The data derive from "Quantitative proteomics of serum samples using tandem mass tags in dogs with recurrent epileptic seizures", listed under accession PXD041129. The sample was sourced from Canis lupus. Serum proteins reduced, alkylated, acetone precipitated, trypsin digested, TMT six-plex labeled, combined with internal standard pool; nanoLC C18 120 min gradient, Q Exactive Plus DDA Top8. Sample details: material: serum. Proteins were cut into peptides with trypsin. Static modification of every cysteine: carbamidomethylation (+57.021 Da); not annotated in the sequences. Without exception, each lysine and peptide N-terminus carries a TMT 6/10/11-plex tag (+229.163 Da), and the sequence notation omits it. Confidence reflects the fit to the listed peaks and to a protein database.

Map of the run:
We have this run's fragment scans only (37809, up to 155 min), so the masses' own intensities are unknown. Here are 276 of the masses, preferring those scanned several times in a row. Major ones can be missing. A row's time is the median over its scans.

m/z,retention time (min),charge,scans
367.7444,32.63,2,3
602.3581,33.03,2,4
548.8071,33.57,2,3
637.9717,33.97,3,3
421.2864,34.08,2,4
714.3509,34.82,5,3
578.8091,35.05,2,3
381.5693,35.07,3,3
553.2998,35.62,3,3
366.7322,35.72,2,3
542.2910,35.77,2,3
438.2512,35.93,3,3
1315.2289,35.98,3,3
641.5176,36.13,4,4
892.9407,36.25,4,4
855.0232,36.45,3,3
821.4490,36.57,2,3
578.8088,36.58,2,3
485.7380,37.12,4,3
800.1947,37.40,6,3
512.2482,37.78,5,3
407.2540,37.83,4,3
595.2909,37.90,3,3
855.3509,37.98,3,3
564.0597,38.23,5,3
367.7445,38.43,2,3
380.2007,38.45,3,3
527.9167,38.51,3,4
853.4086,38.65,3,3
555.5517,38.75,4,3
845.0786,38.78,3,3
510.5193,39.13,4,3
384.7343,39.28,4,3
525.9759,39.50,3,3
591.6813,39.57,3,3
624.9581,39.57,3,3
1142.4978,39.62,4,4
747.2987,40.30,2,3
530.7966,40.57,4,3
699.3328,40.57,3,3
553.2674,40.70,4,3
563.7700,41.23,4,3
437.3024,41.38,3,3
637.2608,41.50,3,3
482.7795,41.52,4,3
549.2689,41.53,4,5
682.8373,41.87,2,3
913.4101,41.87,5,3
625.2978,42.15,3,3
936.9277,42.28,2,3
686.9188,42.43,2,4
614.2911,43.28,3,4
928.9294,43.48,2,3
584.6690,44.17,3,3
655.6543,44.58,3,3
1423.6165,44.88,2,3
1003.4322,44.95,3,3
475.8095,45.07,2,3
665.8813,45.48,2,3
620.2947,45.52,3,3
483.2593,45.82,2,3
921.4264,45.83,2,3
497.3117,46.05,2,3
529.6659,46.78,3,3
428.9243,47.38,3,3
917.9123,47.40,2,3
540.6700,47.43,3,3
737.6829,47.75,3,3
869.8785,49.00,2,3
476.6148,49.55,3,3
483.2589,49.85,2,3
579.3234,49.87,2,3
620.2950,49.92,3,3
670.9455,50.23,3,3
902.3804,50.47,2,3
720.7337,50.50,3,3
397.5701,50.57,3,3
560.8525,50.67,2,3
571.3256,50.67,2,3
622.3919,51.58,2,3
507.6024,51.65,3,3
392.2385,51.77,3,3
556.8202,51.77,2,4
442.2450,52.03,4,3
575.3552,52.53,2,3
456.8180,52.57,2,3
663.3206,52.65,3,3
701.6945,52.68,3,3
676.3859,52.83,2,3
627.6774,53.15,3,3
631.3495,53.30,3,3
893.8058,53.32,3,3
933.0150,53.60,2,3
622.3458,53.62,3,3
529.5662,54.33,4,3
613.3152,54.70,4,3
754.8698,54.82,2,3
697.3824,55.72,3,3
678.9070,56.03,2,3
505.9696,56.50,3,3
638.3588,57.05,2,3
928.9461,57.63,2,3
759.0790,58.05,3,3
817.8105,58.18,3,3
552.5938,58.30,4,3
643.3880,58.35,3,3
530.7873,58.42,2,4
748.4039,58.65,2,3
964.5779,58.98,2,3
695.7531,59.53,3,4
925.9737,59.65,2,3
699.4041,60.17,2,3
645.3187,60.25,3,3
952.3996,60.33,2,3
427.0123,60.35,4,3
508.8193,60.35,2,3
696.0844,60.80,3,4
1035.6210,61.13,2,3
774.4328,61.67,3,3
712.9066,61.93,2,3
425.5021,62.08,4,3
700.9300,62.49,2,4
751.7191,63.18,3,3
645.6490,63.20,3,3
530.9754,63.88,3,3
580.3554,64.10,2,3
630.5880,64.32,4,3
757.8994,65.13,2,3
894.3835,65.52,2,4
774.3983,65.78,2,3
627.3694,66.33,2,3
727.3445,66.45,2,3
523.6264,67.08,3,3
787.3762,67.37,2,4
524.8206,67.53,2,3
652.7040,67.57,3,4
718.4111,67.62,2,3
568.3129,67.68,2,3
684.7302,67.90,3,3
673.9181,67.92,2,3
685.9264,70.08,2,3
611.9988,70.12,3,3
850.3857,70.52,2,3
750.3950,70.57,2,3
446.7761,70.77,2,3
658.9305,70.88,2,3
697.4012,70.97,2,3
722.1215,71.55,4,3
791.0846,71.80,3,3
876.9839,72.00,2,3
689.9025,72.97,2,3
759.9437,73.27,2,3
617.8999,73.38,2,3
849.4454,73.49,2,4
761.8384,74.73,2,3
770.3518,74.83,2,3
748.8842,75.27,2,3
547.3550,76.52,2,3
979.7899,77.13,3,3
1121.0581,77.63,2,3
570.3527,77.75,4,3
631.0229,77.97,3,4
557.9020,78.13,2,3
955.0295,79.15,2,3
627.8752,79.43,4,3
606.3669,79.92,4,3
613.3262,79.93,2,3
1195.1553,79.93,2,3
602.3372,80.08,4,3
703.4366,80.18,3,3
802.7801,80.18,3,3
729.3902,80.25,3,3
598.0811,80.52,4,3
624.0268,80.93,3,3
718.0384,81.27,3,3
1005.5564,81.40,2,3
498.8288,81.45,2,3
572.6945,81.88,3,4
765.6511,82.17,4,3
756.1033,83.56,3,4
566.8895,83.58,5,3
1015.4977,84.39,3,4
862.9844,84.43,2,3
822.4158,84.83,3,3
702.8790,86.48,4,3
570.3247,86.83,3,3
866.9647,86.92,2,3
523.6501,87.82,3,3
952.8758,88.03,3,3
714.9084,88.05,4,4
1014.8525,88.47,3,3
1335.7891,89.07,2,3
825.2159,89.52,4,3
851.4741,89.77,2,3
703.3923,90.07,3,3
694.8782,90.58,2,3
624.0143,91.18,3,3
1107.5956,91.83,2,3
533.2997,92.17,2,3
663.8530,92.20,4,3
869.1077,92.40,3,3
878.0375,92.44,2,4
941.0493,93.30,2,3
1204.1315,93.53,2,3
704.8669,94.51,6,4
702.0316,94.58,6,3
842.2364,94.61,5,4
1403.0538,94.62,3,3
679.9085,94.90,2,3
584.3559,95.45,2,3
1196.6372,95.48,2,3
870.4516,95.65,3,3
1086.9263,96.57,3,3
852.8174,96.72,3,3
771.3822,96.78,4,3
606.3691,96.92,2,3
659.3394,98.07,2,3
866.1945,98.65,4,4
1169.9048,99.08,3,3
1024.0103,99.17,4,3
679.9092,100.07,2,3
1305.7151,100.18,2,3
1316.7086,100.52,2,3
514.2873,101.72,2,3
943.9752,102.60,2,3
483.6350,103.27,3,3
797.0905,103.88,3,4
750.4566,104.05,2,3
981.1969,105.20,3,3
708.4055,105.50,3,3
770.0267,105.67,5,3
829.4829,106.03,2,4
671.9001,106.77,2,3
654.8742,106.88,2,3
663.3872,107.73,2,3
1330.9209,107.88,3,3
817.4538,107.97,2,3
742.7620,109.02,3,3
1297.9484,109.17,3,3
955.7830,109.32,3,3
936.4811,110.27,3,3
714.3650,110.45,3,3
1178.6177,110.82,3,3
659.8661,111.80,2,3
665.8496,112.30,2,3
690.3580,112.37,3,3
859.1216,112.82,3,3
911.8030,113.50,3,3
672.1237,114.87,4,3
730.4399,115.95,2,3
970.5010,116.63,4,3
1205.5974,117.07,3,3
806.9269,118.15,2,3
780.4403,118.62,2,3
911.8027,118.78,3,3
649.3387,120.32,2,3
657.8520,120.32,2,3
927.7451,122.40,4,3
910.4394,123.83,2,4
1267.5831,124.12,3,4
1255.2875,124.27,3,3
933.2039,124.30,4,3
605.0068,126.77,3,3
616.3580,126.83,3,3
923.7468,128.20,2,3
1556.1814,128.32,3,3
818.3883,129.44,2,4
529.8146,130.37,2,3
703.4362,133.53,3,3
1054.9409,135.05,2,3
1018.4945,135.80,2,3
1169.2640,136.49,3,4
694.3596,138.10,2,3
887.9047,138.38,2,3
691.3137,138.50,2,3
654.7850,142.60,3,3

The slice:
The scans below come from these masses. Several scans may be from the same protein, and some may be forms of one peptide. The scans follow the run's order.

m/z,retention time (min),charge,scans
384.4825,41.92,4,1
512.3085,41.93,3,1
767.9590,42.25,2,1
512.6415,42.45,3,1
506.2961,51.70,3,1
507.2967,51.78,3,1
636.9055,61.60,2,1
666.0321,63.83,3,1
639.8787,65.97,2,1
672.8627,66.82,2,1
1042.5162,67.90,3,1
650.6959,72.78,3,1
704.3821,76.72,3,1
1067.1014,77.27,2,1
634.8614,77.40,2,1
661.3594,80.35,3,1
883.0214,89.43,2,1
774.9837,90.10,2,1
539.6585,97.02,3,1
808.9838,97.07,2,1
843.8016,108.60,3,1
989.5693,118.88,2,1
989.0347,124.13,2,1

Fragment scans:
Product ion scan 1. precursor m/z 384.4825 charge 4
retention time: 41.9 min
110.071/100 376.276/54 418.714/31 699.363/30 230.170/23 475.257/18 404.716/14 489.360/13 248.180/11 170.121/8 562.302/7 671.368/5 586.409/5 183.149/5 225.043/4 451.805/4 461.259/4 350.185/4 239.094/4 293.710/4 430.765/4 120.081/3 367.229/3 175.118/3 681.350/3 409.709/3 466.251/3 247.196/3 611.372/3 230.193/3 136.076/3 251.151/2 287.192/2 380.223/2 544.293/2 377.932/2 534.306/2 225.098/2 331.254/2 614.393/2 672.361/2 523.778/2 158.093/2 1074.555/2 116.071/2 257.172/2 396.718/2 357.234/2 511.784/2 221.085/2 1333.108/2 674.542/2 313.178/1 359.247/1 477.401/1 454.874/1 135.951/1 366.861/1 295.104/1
Top hit: GSTSHHLPLK
Probability: 99%
Protein: Apolipoprotein B (APOB, A0A8I3S4D1)
Matched peaks:
ion	m/z
imm(H)	110.071
int(SH)	225.098
cleaved tag	230.170
int(HL)	251.151
b1	287.192
y3(2+)	293.710
b5(2+)	350.185
y1-NH3	359.247
y1	376.276
parent-NH3(4+)	380.223
b6-H2O(2+)	409.709
b6(2+)	418.714
b7-H2O(2+)	466.251
b7(2+)	475.257
y2	489.360
b8(2+)	523.778
a4	534.306
b4-H2O	544.293
b4	562.302
y3	586.409
a5	671.368
b5-H2O	681.350
b5	699.363

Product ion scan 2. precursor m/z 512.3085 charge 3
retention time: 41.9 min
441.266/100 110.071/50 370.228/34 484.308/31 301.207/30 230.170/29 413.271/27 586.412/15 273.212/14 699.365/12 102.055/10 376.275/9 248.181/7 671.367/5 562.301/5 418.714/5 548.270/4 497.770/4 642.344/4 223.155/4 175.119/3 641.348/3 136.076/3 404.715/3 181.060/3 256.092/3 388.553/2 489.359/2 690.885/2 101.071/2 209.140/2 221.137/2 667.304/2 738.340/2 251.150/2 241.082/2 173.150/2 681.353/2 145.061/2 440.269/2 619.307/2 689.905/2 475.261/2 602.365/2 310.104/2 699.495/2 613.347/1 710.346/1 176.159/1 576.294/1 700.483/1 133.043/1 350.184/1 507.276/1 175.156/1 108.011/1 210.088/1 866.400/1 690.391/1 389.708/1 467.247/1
The same neutral mass as scan 1, in a different charge state and at about the same time. Recurring here: that scan's b4, b5, b5(2+), b6(2+), b7(2+), y1, y2 and y3.
Top hit: GSTSHHLPLK
Probability: 99%
Protein: Apolipoprotein B (APOB, A0A8I3S4D1)
Matched peaks:
ion	m/z
imm(H)	110.071
cleaved tag	230.170
b5(2+)	350.184
y1	376.275
b6(2+)	418.714
b7(2+)	475.261
y2	489.359
b4	562.301
y3	586.412
a5	671.367
b5-H2O	681.353
b5	699.365
y4	699.495

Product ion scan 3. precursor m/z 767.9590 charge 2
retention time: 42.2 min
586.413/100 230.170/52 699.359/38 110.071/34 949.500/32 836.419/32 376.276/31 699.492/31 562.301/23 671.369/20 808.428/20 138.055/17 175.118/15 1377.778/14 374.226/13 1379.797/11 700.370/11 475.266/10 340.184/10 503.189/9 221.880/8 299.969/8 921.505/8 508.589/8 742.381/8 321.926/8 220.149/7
The same neutral mass as scan 2, at another charge and at about the same time. The peaks in common include that scan's b4, b5, y1, y3 and y4.
Top hit: GSTSHHLPLK
Probability: 99%
Protein: Apolipoprotein B (APOB, A0A8I3S4D1)
Matched peaks:
ion	m/z
imm(H)	110.071
cleaved tag	230.170
b2	374.226
y1	376.276
b3	475.266
b4	562.301
y3	586.413
a5	671.369
b5	699.359
y4	699.492
a6	808.428
b6	836.419
a7	921.505
b7	949.500

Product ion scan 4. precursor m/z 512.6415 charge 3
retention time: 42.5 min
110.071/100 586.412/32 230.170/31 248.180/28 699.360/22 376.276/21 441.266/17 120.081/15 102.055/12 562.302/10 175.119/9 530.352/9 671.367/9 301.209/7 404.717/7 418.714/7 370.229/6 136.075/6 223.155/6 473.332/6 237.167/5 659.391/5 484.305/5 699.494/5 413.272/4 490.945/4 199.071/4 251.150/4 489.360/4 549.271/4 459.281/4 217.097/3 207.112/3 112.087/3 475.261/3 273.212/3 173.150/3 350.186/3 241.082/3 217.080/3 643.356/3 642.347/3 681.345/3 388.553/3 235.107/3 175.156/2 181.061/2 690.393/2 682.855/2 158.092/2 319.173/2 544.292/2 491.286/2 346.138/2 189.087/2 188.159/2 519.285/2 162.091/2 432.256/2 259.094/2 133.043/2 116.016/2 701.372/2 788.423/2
Top hit: GSTSHHLPLK selected as M+1
Probability: 99%
Protein: Apolipoprotein B (APOB, A0A8I3S4D1)
Matched peaks:
ion	m/z
imm(H)	110.071
int(ST)	189.087
int(HL-CO)	223.155
cleaved tag	230.170
int(HL)	251.150
b5(2+)	350.186
y1	376.276
b6(2+)	418.714
b7(2+)	475.261
y2	489.360
b4-H2O	544.292
b4	562.302
y3	586.412
a5	671.367
b5-H2O	681.345
b5	699.360
y4	699.494

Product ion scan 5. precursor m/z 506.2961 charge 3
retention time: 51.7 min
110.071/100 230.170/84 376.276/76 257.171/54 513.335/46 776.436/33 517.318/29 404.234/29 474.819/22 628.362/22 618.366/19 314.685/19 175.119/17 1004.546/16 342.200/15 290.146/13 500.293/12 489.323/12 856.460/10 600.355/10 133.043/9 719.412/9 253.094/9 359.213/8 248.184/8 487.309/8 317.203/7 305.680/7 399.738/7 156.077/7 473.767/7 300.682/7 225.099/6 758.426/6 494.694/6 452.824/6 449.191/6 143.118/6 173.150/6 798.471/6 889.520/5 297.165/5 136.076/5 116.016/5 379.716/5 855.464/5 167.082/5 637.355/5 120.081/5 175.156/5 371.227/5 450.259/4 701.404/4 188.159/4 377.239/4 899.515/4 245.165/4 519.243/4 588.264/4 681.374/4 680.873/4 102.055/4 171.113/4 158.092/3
Top hit: SSITTGLDHK
Probability: 99%
Protein: Apolipoprotein B (APOB, A0A8I3S4D1)
Matched peaks:
ion	m/z
imm(H)	110.071
int(GL-CO)	143.118
int(GL)	171.113
int(DH-CO)	225.099
cleaved tag	230.170
int(DH)	253.094
y2(2+)	257.171
y3-H2O(2+)	305.680
y3(2+)	314.685
b1	317.203
y4(2+)	371.227
y1	376.276
y5(2+)	399.738
b2	404.234
y6(2+)	450.259
a3	489.323
parent-H2O(3+)	500.293
y2	513.335
b3	517.318
b4-H2O	600.355
b4	618.366
y3	628.362
b5-H2O	701.404
b5	719.412
b6-H2O	758.426
b6	776.436
y5	798.471
b7	889.520
y6	899.515
b8	1004.546

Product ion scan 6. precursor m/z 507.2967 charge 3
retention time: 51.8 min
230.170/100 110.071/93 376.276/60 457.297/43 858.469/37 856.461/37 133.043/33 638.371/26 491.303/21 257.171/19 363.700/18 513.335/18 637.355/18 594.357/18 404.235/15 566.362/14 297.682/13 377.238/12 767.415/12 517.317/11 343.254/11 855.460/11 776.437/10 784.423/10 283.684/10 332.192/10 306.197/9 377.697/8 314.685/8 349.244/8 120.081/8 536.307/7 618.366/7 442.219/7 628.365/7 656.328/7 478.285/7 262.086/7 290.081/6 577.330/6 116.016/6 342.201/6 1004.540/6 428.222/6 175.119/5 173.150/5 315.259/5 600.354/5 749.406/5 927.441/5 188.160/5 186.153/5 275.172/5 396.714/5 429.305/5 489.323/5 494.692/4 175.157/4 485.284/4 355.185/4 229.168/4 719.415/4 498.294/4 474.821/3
Top hit: SSITTGLDHK selected as M+3
Probability: 99%
Protein: Apolipoprotein B (APOB, A0A8I3S4D1)
Matched peaks:
ion	m/z
imm(H)	110.071
cleaved tag	230.170
y2(2+)	257.171
y3(2+)	314.685
y1	376.276
b2	404.235
a3	489.323
y2	513.335
b3	517.317
b4-H2O	600.354
b4	618.366
y3	628.365
b5	719.415
b6	776.437
b8	1004.540

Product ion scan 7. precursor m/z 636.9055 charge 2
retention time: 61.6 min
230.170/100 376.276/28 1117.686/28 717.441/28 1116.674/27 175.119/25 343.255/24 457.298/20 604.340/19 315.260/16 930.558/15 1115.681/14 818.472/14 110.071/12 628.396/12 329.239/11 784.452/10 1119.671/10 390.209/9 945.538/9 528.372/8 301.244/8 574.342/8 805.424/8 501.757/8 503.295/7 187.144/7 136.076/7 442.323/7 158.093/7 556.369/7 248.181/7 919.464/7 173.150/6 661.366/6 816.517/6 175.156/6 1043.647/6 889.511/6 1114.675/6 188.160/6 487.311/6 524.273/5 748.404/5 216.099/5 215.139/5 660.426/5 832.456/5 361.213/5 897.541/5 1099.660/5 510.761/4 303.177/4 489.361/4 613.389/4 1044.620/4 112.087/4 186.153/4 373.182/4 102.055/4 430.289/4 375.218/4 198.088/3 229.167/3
Top hit: LNVGGNIK
Probability: 99%
Protein: Apolipoprotein B (APOB, A0A8I3S4D1)
Matched peaks:
ion	m/z
cleaved tag	230.170
a1	315.260
b1	343.255
y1	376.276
b2	457.298
y2	489.361
a3	528.372
b3	556.369
b4	613.389
parent-NH3(2+)	628.396
y4	660.426
y5	717.441
b6	784.452
y6	816.517
b7	897.541
y7	930.558

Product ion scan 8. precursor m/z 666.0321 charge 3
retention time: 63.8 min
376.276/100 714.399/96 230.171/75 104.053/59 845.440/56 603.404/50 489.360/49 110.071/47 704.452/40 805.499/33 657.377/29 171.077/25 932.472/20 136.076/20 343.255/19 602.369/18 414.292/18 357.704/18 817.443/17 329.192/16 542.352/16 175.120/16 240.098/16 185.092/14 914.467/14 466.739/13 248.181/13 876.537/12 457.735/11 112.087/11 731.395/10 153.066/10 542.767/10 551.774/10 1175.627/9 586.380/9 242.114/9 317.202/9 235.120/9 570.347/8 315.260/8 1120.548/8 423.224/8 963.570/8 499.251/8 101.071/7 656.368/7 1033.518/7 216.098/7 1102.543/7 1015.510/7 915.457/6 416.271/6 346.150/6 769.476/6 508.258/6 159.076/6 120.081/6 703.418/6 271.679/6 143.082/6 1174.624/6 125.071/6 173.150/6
Top hit: IAQDGMSTSATTNLK
Probability: 99%
Protein: Apolipoprotein B (APOB, A0A8I3S4D1)
Matched peaks:
ion	m/z
imm(Q)	101.071
imm(M)	104.053
int(SA)	159.076
int(TN)	216.098
cleaved tag	230.171
a1	315.260
b1	343.255
y1	376.276
b2	414.292
y2	489.360
b3	542.352
y3-NH3	586.380
y3	603.404
b4	657.377
y4	704.452
b5	714.399
y5	805.499
a6	817.443
b6	845.440
y6	876.537
b7-H2O	914.467
b7	932.472
y7	963.570
b8-H2O	1015.510
b8	1033.518
b9-H2O	1102.543
b9	1120.548

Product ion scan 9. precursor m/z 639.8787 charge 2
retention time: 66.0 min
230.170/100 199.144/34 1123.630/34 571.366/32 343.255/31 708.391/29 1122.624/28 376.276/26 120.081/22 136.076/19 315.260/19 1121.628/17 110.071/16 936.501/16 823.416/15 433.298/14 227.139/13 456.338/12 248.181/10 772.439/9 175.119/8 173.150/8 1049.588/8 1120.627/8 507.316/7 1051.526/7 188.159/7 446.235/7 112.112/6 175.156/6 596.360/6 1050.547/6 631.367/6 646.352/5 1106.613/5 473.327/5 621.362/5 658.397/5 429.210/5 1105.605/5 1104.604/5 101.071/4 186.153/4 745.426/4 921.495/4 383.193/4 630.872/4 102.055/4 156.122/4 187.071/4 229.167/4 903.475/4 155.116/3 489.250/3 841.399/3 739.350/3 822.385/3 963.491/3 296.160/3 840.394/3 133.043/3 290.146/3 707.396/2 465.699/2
Top hit: LLDSNMK
Probability: 99%
Protein: Apolipoprotein B (APOB, A0A8I3S4D1)
Matched peaks:
ion	m/z
cleaved tag	230.170
a1	315.260
b1	343.255
y1	376.276
b2	456.338
y2	507.316
b3	571.366
y3	621.362
parent-H2O(2+)	630.872
parent-NH3(2+)	631.367
b4	658.397
y4	708.391
b5	772.439
y5	823.416
b6	903.475
y6	936.501

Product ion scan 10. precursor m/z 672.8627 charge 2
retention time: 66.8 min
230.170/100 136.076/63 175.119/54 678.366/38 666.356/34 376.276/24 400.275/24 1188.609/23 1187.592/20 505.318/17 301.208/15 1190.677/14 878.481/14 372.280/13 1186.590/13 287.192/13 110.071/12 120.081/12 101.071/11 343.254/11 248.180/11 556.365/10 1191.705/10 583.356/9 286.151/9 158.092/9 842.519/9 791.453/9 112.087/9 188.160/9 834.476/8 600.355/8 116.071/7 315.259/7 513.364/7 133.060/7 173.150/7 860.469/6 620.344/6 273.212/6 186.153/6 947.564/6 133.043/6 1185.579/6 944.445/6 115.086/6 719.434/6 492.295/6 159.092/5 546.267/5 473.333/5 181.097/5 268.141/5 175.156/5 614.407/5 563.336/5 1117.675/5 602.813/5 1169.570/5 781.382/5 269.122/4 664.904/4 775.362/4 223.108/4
Top hit: GIYDLSYQR selected as M+1
Probability: 99%
Protein: Apolipoprotein B (APOB, A0A8I3S4D1)
Matched peaks:
ion	m/z
imm(Q)	101.071
imm(R-NH3)	112.087
imm(Y)	136.076
y1-NH3	158.092
y1	175.119
cleaved tag	230.170
y2-NH3	286.151
b1	287.192
a2	372.280
b2	400.275
b3	563.336
y5	666.356
b4	678.366
y6	781.382
b5	791.453
b6-H2O	860.469
b6	878.481
y7	944.445

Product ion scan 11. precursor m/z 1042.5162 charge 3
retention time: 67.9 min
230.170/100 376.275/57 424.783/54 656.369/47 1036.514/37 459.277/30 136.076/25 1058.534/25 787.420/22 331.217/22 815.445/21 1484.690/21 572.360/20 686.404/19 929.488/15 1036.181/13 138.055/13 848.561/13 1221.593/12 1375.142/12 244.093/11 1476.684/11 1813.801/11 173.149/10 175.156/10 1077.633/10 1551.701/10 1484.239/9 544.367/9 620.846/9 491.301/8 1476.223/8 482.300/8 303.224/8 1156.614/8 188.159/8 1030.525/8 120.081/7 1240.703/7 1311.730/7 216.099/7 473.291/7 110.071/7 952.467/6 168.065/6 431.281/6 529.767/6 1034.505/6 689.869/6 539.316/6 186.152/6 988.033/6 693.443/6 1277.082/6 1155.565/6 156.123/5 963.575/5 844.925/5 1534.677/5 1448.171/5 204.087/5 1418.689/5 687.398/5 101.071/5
Top hit: TQLNENEYSQDFDAYNDKDK selected as M+1
Probability: 99%
Protein: Apolipoprotein B (APOB, A0A8I3S4D1)
Matched peaks:
ion	m/z
imm(Q)	101.071
imm(F)	120.081
imm(Y)	136.076
int(SQ)	216.099
cleaved tag	230.170
int(NE)	244.093
a1	303.224
b1	331.217
y1	376.275
y3(2+)	424.783
a2	431.281
b2	459.277
y2-H2O	473.291
y4(2+)	482.300
y2	491.301
y5(2+)	539.316
a3	544.367
b3	572.360
y6(2+)	620.846
y7(2+)	656.369
b4	686.404
y9(2+)	787.420
b5	815.445
y10(2+)	844.925
y3	848.561
b6	929.488
y12(2+)	952.467
y4	963.575
parent-H2O(3+)	1036.181
parent-NH3(3+)	1036.514
b7	1058.534
y5	1077.633
y15(2+)	1155.565
b8	1221.593
y6	1240.703
y17(2+)	1277.082
y7	1311.730
b19(2+)	1375.142
b10-H2O	1418.689
b11-NH3	1534.677
b11	1551.701
b13	1813.801

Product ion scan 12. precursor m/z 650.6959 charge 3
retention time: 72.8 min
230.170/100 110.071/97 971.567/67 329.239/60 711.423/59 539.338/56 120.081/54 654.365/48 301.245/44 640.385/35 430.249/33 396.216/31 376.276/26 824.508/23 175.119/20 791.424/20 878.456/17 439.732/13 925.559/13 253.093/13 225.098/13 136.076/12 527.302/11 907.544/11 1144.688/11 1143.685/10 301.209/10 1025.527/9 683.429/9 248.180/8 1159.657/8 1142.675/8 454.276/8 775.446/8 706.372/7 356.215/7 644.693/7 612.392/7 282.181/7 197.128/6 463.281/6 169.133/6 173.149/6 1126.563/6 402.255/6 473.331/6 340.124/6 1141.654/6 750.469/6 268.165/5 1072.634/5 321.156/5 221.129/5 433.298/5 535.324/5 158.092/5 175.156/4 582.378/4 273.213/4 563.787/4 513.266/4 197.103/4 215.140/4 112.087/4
Top hit: AEPLALTFSHDYK
Probability: 99%
Protein: Apolipoprotein B (APOB, A0A8I3S4D1)
Matched peaks:
ion	m/z
imm(H)	110.071
imm(F)	120.081
imm(Y)	136.076
int(SH-CO)	197.103
int(LT-H2O)	197.128
int(LT)	215.140
int(SH)	225.098
cleaved tag	230.170
int(HD)	253.093
a1	273.213
int(PLA)	282.181
b1	301.209
int(SHD)	340.124
y1	376.276
y4(2+)	396.216
a2	402.255
b2	430.249
y5(2+)	439.732
y6(2+)	513.266
b3	527.302
y2	539.338
y7(2+)	563.787
a4	612.392
b4	640.385
parent-H2O(3+)	644.693
y3	654.365
a5	683.429
b11(2+)	706.372
b5	711.423
y4	791.424
b6	824.508
y5	878.456
b7-H2O	907.544
b7	925.559
y6	1025.527
y7	1126.563
b9-H2O	1141.654
b9	1159.657

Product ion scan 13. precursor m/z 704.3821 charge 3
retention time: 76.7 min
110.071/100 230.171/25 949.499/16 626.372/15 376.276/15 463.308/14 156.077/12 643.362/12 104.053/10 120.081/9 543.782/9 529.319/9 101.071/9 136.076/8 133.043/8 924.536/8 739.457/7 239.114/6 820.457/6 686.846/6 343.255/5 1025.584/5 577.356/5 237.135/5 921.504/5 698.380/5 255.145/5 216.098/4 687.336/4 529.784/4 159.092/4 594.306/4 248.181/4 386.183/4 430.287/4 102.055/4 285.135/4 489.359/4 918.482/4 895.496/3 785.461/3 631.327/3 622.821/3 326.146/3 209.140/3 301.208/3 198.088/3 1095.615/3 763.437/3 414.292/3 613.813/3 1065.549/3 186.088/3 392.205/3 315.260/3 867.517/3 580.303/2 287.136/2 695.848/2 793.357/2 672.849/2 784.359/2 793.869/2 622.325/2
Top hit: LSFWGEHTGQLYSK
Probability: 99%
Protein: Apolipoprotein B (APOB, A0A8I3S4D1)
Matched peaks:
ion	m/z
imm(Q)	101.071
imm(E)	102.055
imm(H)	110.071
imm(F)	120.081
imm(Y)	136.076
imm(W)	159.092
int(GQ)	186.088
cleaved tag	230.171
int(HT)	239.114
int(TGQ)	287.136
a1	315.260
b1	343.255
y1	376.276
b2	430.287
y2	463.308
b7(2+)	543.782
b3	577.356
b8(2+)	594.306
b9-H2O(2+)	613.813
b9(2+)	622.821
y3	626.372
b10(2+)	686.846
parent-H2O(3+)	698.380
y4	739.457
b4	763.437
b5	820.457
y5	867.517
a6	921.504
y6	924.536
b6	949.499
y7	1025.584

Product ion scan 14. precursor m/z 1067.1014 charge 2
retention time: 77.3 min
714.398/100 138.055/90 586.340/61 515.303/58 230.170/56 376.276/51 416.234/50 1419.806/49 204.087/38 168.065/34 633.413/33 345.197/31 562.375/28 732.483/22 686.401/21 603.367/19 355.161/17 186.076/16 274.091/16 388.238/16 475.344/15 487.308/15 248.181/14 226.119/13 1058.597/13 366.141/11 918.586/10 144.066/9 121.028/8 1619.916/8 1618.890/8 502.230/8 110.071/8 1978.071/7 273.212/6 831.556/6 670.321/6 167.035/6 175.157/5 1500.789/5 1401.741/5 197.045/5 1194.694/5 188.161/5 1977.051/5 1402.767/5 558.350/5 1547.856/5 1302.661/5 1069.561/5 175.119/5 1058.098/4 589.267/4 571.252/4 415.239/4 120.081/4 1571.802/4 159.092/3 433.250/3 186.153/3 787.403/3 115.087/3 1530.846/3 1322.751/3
Top hit: DAVAQPQEFSVVASVK
Probability: 99%
Protein: Apolipoprotein B (APOB, A0A8I3S4D1)
Matched peaks:
ion	m/z
imm(F)	120.081
int(QP)	226.119
cleaved tag	230.170
b1	345.197
int(PQE)	355.161
y1	376.276
a2	388.238
b2	416.234
y2	475.344
a3	487.308
int(PQEF)	502.230
b3	515.303
y3	562.375
b4	586.340
y4	633.413
a5	686.401
b5	714.398
y5	732.483
y6	831.556
y7	918.586
parent-H2O(2+)	1058.098
parent-NH3(2+)	1058.597
y9	1194.694
b10	1302.661
y10	1322.751
y11-NH3	1402.767
y11	1419.806
b12	1500.789
y12-NH3	1530.846
y12	1547.856
y13	1618.890

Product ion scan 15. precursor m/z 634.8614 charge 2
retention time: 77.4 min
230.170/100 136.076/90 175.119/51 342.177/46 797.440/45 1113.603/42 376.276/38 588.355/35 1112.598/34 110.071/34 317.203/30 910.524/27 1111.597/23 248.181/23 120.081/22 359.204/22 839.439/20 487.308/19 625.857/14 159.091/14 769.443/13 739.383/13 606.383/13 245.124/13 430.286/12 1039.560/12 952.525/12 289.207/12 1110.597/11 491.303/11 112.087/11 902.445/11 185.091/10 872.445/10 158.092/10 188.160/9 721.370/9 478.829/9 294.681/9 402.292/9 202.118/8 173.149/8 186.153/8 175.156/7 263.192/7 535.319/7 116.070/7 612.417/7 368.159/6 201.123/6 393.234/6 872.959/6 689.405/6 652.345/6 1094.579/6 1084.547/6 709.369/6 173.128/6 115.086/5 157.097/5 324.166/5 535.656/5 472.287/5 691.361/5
Top hit: SIGFYLPSR
Probability: 99%
Protein: Apolipoprotein B (APOB, A0A8I3S4D1)
Matched peaks:
ion	m/z
imm(R-NH3)	112.087
imm(F)	120.081
imm(Y)	136.076
int(PS-CO)	157.097
y1-NH3	158.092
y1	175.119
int(PS)	185.091
cleaved tag	230.170
y2-NH3	245.124
a1	289.207
b1	317.203
y3-NH3	342.177
y3	359.204
int(GFY)	368.159
a2	402.292
b2	430.286
y4	472.287
b3	487.308
parent-H2O(2+)	625.857
a5	769.443
b5	797.440
y7	839.439
b6	910.524
y8	952.525

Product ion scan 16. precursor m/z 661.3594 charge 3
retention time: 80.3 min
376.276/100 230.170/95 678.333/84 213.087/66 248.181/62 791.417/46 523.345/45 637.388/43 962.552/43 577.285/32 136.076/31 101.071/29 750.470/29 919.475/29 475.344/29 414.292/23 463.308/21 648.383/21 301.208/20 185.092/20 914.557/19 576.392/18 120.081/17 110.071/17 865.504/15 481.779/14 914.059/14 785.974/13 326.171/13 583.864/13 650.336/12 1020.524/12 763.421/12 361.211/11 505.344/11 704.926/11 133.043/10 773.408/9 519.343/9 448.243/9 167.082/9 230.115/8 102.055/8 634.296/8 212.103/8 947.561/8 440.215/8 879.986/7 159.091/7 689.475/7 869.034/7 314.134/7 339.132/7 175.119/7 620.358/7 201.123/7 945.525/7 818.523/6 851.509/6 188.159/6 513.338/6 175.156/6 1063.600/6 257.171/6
Top hit: MSETIQTPDLNFK
Probability: 99%
Protein: Apolipoprotein B (APOB, A0A8I3S4D1)
Matched peaks:
ion	m/z
imm(Q)	101.071
imm(E)	102.055
imm(F)	120.081
int(PD-CO)	185.092
int(QT-H2O)	212.103
int(PD)	213.087
int(QT)	230.115
cleaved tag	230.170
int(TPD)	314.134
int(PDL)	326.171
b1	361.211
y1	376.276
int(PDLN)	440.215
b2	448.243
y6(2+)	481.779
y2	523.345
b3	577.285
y3-NH3	620.358
y3	637.388
a4	650.336
b4	678.333
y4	750.470
a5	763.421
b5-H2O	773.408
b5	791.417
y5	865.504
b6	919.475
y6-NH3	945.525
y6	962.552
b7	1020.524
y7	1063.600

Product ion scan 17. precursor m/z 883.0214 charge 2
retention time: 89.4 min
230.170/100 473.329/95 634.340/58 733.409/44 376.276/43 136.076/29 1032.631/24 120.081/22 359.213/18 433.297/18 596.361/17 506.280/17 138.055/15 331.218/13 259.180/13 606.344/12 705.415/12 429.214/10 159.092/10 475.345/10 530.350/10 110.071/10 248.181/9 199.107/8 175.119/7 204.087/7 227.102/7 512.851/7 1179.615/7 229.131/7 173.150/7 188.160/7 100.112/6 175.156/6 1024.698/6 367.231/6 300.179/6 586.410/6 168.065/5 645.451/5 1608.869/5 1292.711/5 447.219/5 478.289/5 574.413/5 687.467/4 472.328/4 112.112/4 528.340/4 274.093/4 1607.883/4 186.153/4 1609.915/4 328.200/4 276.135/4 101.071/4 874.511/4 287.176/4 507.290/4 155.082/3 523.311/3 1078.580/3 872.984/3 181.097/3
Top hit: EFQVPTFTIPK
Probability: 99%
Protein: Apolipoprotein B (APOB, A0A8I3S4D1)
Matched peaks:
ion	m/z
imm(Q)	101.071
imm(F)	120.081
int(PT-H2O)	181.097
int(PT)	199.107
cleaved tag	230.170
int(FQ)	276.135
a1	331.218
b1	359.213
y1	376.276
y2	473.329
a2	478.289
b2	506.280
y3	586.410
a3	606.344
b3	634.340
y4	687.467
a4	705.415
b4	733.409
parent-NH3(2+)	874.511
y7	1032.631
b7	1078.580
b8	1179.615
b9	1292.711

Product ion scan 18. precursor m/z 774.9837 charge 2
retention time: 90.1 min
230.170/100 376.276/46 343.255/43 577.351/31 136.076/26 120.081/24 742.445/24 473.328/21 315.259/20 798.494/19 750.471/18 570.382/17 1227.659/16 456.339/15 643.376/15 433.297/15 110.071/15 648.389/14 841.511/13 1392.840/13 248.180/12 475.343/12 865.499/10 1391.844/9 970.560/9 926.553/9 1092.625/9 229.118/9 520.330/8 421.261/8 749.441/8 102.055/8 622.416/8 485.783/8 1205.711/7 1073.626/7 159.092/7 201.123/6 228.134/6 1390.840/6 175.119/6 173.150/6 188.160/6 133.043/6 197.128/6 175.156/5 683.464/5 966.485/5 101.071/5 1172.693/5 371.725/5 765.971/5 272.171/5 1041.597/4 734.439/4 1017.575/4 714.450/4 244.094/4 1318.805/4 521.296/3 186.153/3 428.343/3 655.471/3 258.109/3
Top hit: LINIDQFVK selected as M+1
Probability: 99%
Protein: Apolipoprotein B (APOB, A0A8I3S4D1)
Matched peaks:
ion	m/z
imm(Q)	101.071
imm(F)	120.081
cleaved tag	230.170
a1	315.259
b1	343.255
y1	376.276
a2	428.343
b2	456.339
y2	475.343
b3	570.382
y3	622.416
a4	655.471
b4	683.464
y4	750.471
parent-NH3(2+)	765.971
b5	798.494
y5	865.499
b6	926.553
b7	1073.626
y7	1092.625
b8	1172.693
y8	1205.711

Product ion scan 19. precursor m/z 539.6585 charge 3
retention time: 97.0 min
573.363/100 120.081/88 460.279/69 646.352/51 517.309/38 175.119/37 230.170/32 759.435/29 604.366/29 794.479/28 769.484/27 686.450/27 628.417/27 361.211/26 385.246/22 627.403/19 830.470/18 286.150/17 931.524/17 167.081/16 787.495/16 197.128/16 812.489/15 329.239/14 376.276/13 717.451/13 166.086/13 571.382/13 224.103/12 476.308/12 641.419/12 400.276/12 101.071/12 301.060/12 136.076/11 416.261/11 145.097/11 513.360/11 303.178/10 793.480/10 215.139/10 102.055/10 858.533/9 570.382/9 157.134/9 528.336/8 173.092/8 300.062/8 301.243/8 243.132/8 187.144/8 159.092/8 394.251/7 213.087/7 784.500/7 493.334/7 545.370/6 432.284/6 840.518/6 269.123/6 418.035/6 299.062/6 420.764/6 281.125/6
Top hit: MVIITALETIQR
Probability: 99%
Protein: Apolipoprotein B (APOB, A0A8I3S4D1)
Matched peaks:
ion	m/z
imm(Q)	101.071
imm(E)	102.055
int(TA-CO)	145.097
int(TA)	173.092
y1	175.119
int(IT-CO)	187.144
int(IT-H2O)	197.128
int(IT)	215.139
cleaved tag	230.170
int(LE)	243.132
y2-NH3	286.150
y2	303.178
b1	361.211
y3	416.261
a2	432.284
b2	460.279
y4	517.309
a3	545.370
b3	573.363
y5	646.352
b4	686.450
y6	759.435
b5-H2O	769.484
b5	787.495
y7	830.470
b6-H2O	840.518
b6	858.533
y8	931.524

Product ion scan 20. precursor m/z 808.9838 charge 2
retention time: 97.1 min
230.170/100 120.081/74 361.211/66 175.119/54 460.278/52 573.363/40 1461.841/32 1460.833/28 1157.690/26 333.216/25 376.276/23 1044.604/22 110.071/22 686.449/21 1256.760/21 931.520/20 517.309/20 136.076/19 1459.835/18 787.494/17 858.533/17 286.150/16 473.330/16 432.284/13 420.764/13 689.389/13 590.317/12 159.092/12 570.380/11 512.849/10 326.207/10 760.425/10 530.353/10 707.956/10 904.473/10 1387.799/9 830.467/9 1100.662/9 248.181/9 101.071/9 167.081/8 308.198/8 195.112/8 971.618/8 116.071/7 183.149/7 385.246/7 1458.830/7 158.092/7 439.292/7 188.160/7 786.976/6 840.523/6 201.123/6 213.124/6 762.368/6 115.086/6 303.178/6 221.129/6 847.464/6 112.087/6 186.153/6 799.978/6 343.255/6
The same neutral mass as scan 19, in a different charge state and at about the same time. Shared peaks include that scan's b4, b5, b6, y1, y2, y4, y7 and y8.
Top hit: MVIITALETIQR
Probability: 99%
Protein: Apolipoprotein B (APOB, A0A8I3S4D1)
Matched peaks:
ion	m/z
imm(Q)	101.071
imm(R-NH3)	112.087
y1-NH3	158.092
y1	175.119
cleaved tag	230.170
y2-NH3	286.150
y2	303.178
a1	333.216
b1	361.211
a2	432.284
b2	460.278
y4	517.309
b3	573.363
b4	686.449
b5	787.494
parent-H2O(2+)	799.978
y7	830.467
b6-H2O	840.523
b6	858.533
y8	931.520
b7	971.618
y9	1044.604
b8	1100.662
y10	1157.690
y11	1256.760

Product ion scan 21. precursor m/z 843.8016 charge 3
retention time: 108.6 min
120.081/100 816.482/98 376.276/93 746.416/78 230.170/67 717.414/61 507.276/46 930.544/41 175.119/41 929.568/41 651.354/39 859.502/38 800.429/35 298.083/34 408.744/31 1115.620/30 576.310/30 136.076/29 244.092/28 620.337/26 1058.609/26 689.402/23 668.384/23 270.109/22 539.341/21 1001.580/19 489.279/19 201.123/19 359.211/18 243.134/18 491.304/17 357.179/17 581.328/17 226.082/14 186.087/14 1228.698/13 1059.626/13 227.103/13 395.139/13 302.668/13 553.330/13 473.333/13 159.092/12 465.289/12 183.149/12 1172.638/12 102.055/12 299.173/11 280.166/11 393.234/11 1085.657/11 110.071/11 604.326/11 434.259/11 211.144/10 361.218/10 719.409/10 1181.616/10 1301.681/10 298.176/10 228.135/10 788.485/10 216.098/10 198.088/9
Top hit: YNPLVLENELNAALGLSGASVR
Probability: 99%
Protein: Apolipoprotein B (APOB, A0A8I3S4D1)
Matched peaks:
ion	m/z
imm(E)	102.055
imm(Y)	136.076
y1	175.119
int(PL-CO)	183.149
int(NA)	186.087
int(SGA-H2O)	198.088
int(LS)	201.123
int(PL)	211.144
int(SGA)	216.098
int(EN-H2O)	226.082
int(LN)	228.135
cleaved tag	230.170
int(LE)	243.134
int(EN)	244.092
int(LNA)	299.173
int(LEN)	357.179
y3	361.218
b1	393.234
y5	489.279
b2	507.276
y6	576.310
b3	604.326
y7	689.402
b4	717.414
y8	746.416
a5	788.485
b5	816.482
y9	859.502
b6	929.568
y10	930.544
y11	1001.580
b7	1058.609
y12	1115.620
y13	1228.698
b9	1301.681

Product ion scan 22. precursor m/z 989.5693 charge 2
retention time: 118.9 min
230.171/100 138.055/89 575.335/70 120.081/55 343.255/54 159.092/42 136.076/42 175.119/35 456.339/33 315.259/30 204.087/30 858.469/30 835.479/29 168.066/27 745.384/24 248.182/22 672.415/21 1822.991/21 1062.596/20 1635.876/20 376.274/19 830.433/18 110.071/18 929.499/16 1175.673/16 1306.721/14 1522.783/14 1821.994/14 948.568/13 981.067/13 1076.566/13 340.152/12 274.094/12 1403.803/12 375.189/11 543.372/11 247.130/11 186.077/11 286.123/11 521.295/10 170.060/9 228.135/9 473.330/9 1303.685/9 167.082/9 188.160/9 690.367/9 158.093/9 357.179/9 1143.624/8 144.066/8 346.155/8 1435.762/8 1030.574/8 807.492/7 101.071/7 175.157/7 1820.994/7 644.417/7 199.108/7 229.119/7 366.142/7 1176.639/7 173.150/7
Top hit: LLSEYINIIDVLGMR
Probability: 99%
Protein: Apolipoprotein B (APOB, A0A8I3S4D1)
Matched peaks:
ion	m/z
imm(Y)	136.076
y1-NH3	158.093
y1	175.119
cleaved tag	230.171
a1	315.259
b1	343.255
y3-NH3	346.155
b2	456.339
b3	543.372
y5	575.335
a4	644.417
b4	672.415
y6	690.367
b5	835.479
b6	948.568
y9	1030.574
b7	1062.596
y11	1306.721
b10	1403.803
y12	1435.762
y13	1522.783
y14	1635.876

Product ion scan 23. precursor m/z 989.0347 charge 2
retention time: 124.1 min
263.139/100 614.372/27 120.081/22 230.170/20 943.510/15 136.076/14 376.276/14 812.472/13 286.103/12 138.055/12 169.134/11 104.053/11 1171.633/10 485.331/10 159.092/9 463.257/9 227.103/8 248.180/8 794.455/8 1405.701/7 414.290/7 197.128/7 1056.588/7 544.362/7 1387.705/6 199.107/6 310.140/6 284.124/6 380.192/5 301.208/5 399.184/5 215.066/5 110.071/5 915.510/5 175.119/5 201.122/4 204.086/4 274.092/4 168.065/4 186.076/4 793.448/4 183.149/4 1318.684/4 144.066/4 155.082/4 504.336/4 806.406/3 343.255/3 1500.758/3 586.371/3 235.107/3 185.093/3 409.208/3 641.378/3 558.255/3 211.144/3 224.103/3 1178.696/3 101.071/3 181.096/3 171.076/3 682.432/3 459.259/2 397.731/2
Top hit: ALAEPTMIDFSIPVPF
Probability: 99%
Protein: Apolipoprotein B (APOB, A0A8I3S4D1)
Matched peaks:
ion	m/z
imm(M)	104.053
imm(F)	120.081
int(PV-CO)	169.134
int(PT-H2O)	181.096
int(IP-CO)	183.149
int(PV)	197.128
int(PT)	199.107
int(SI)	201.122
int(IP)	211.144
int(EP)	227.103
cleaved tag	230.170
int(FS)	235.107
y2	263.139
b1	301.208
int(AEPT)	399.184
b2	414.290
y4	459.259
b3	485.331
int(PTMID)	558.255
a4	586.371
b4	614.372
y6-H2O	641.378
b6-H2O	794.455
b6	812.472
a7	915.510
b7	943.510
b8	1056.588
b9	1171.633
b10	1318.684
b11-H2O	1387.705
b11	1405.701

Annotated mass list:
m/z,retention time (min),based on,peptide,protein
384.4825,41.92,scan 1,GSTSHHLPLK,APOB
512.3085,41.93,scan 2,GSTSHHLPLK,APOB
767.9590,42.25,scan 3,GSTSHHLPLK,APOB
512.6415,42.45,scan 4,GSTSHHLPLK selected as M+1,APOB
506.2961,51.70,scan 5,SSITTGLDHK,APOB
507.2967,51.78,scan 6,SSITTGLDHK selected as M+3,APOB
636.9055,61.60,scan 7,LNVGGNIK,APOB
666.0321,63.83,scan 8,IAQDGMSTSATTNLK,APOB
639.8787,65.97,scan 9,LLDSNMK,APOB
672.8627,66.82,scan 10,GIYDLSYQR selected as M+1,APOB
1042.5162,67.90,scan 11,TQLNENEYSQDFDAYNDKDK selected as M+1,APOB
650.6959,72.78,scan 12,AEPLALTFSHDYK,APOB
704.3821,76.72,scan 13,LSFWGEHTGQLYSK,APOB
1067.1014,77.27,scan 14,DAVAQPQEFSVVASVK,APOB
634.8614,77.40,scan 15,SIGFYLPSR,APOB
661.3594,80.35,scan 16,MSETIQTPDLNFK,APOB
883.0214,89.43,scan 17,EFQVPTFTIPK,APOB
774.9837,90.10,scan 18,LINIDQFVK selected as M+1,APOB
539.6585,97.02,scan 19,MVIITALETIQR,APOB
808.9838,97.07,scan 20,MVIITALETIQR,APOB
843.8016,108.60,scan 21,YNPLVLENELNAALGLSGASVR,APOB
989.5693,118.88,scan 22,LLSEYINIIDVLGMR,APOB
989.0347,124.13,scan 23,ALAEPTMIDFSIPVPF,APOB

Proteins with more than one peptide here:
- Scans 1, 2, 3, 4, 5, 6, 7, 8, 9, 10, 11, 12, 13, 14, 15, 16, 17, 18, 19, 20, 21, 22 and 23: 18 peptides of Apolipoprotein B (APOB, A0A8I3S4D1). These scans cover residues 1307-1339, 1425-1431, 1494-1502, 1642-1678, 1816-1823, 1912-1925, 1930-1962, 1980-1999, 2008-2054, 2081-2092 and 2096-2104 of its 4446 residues.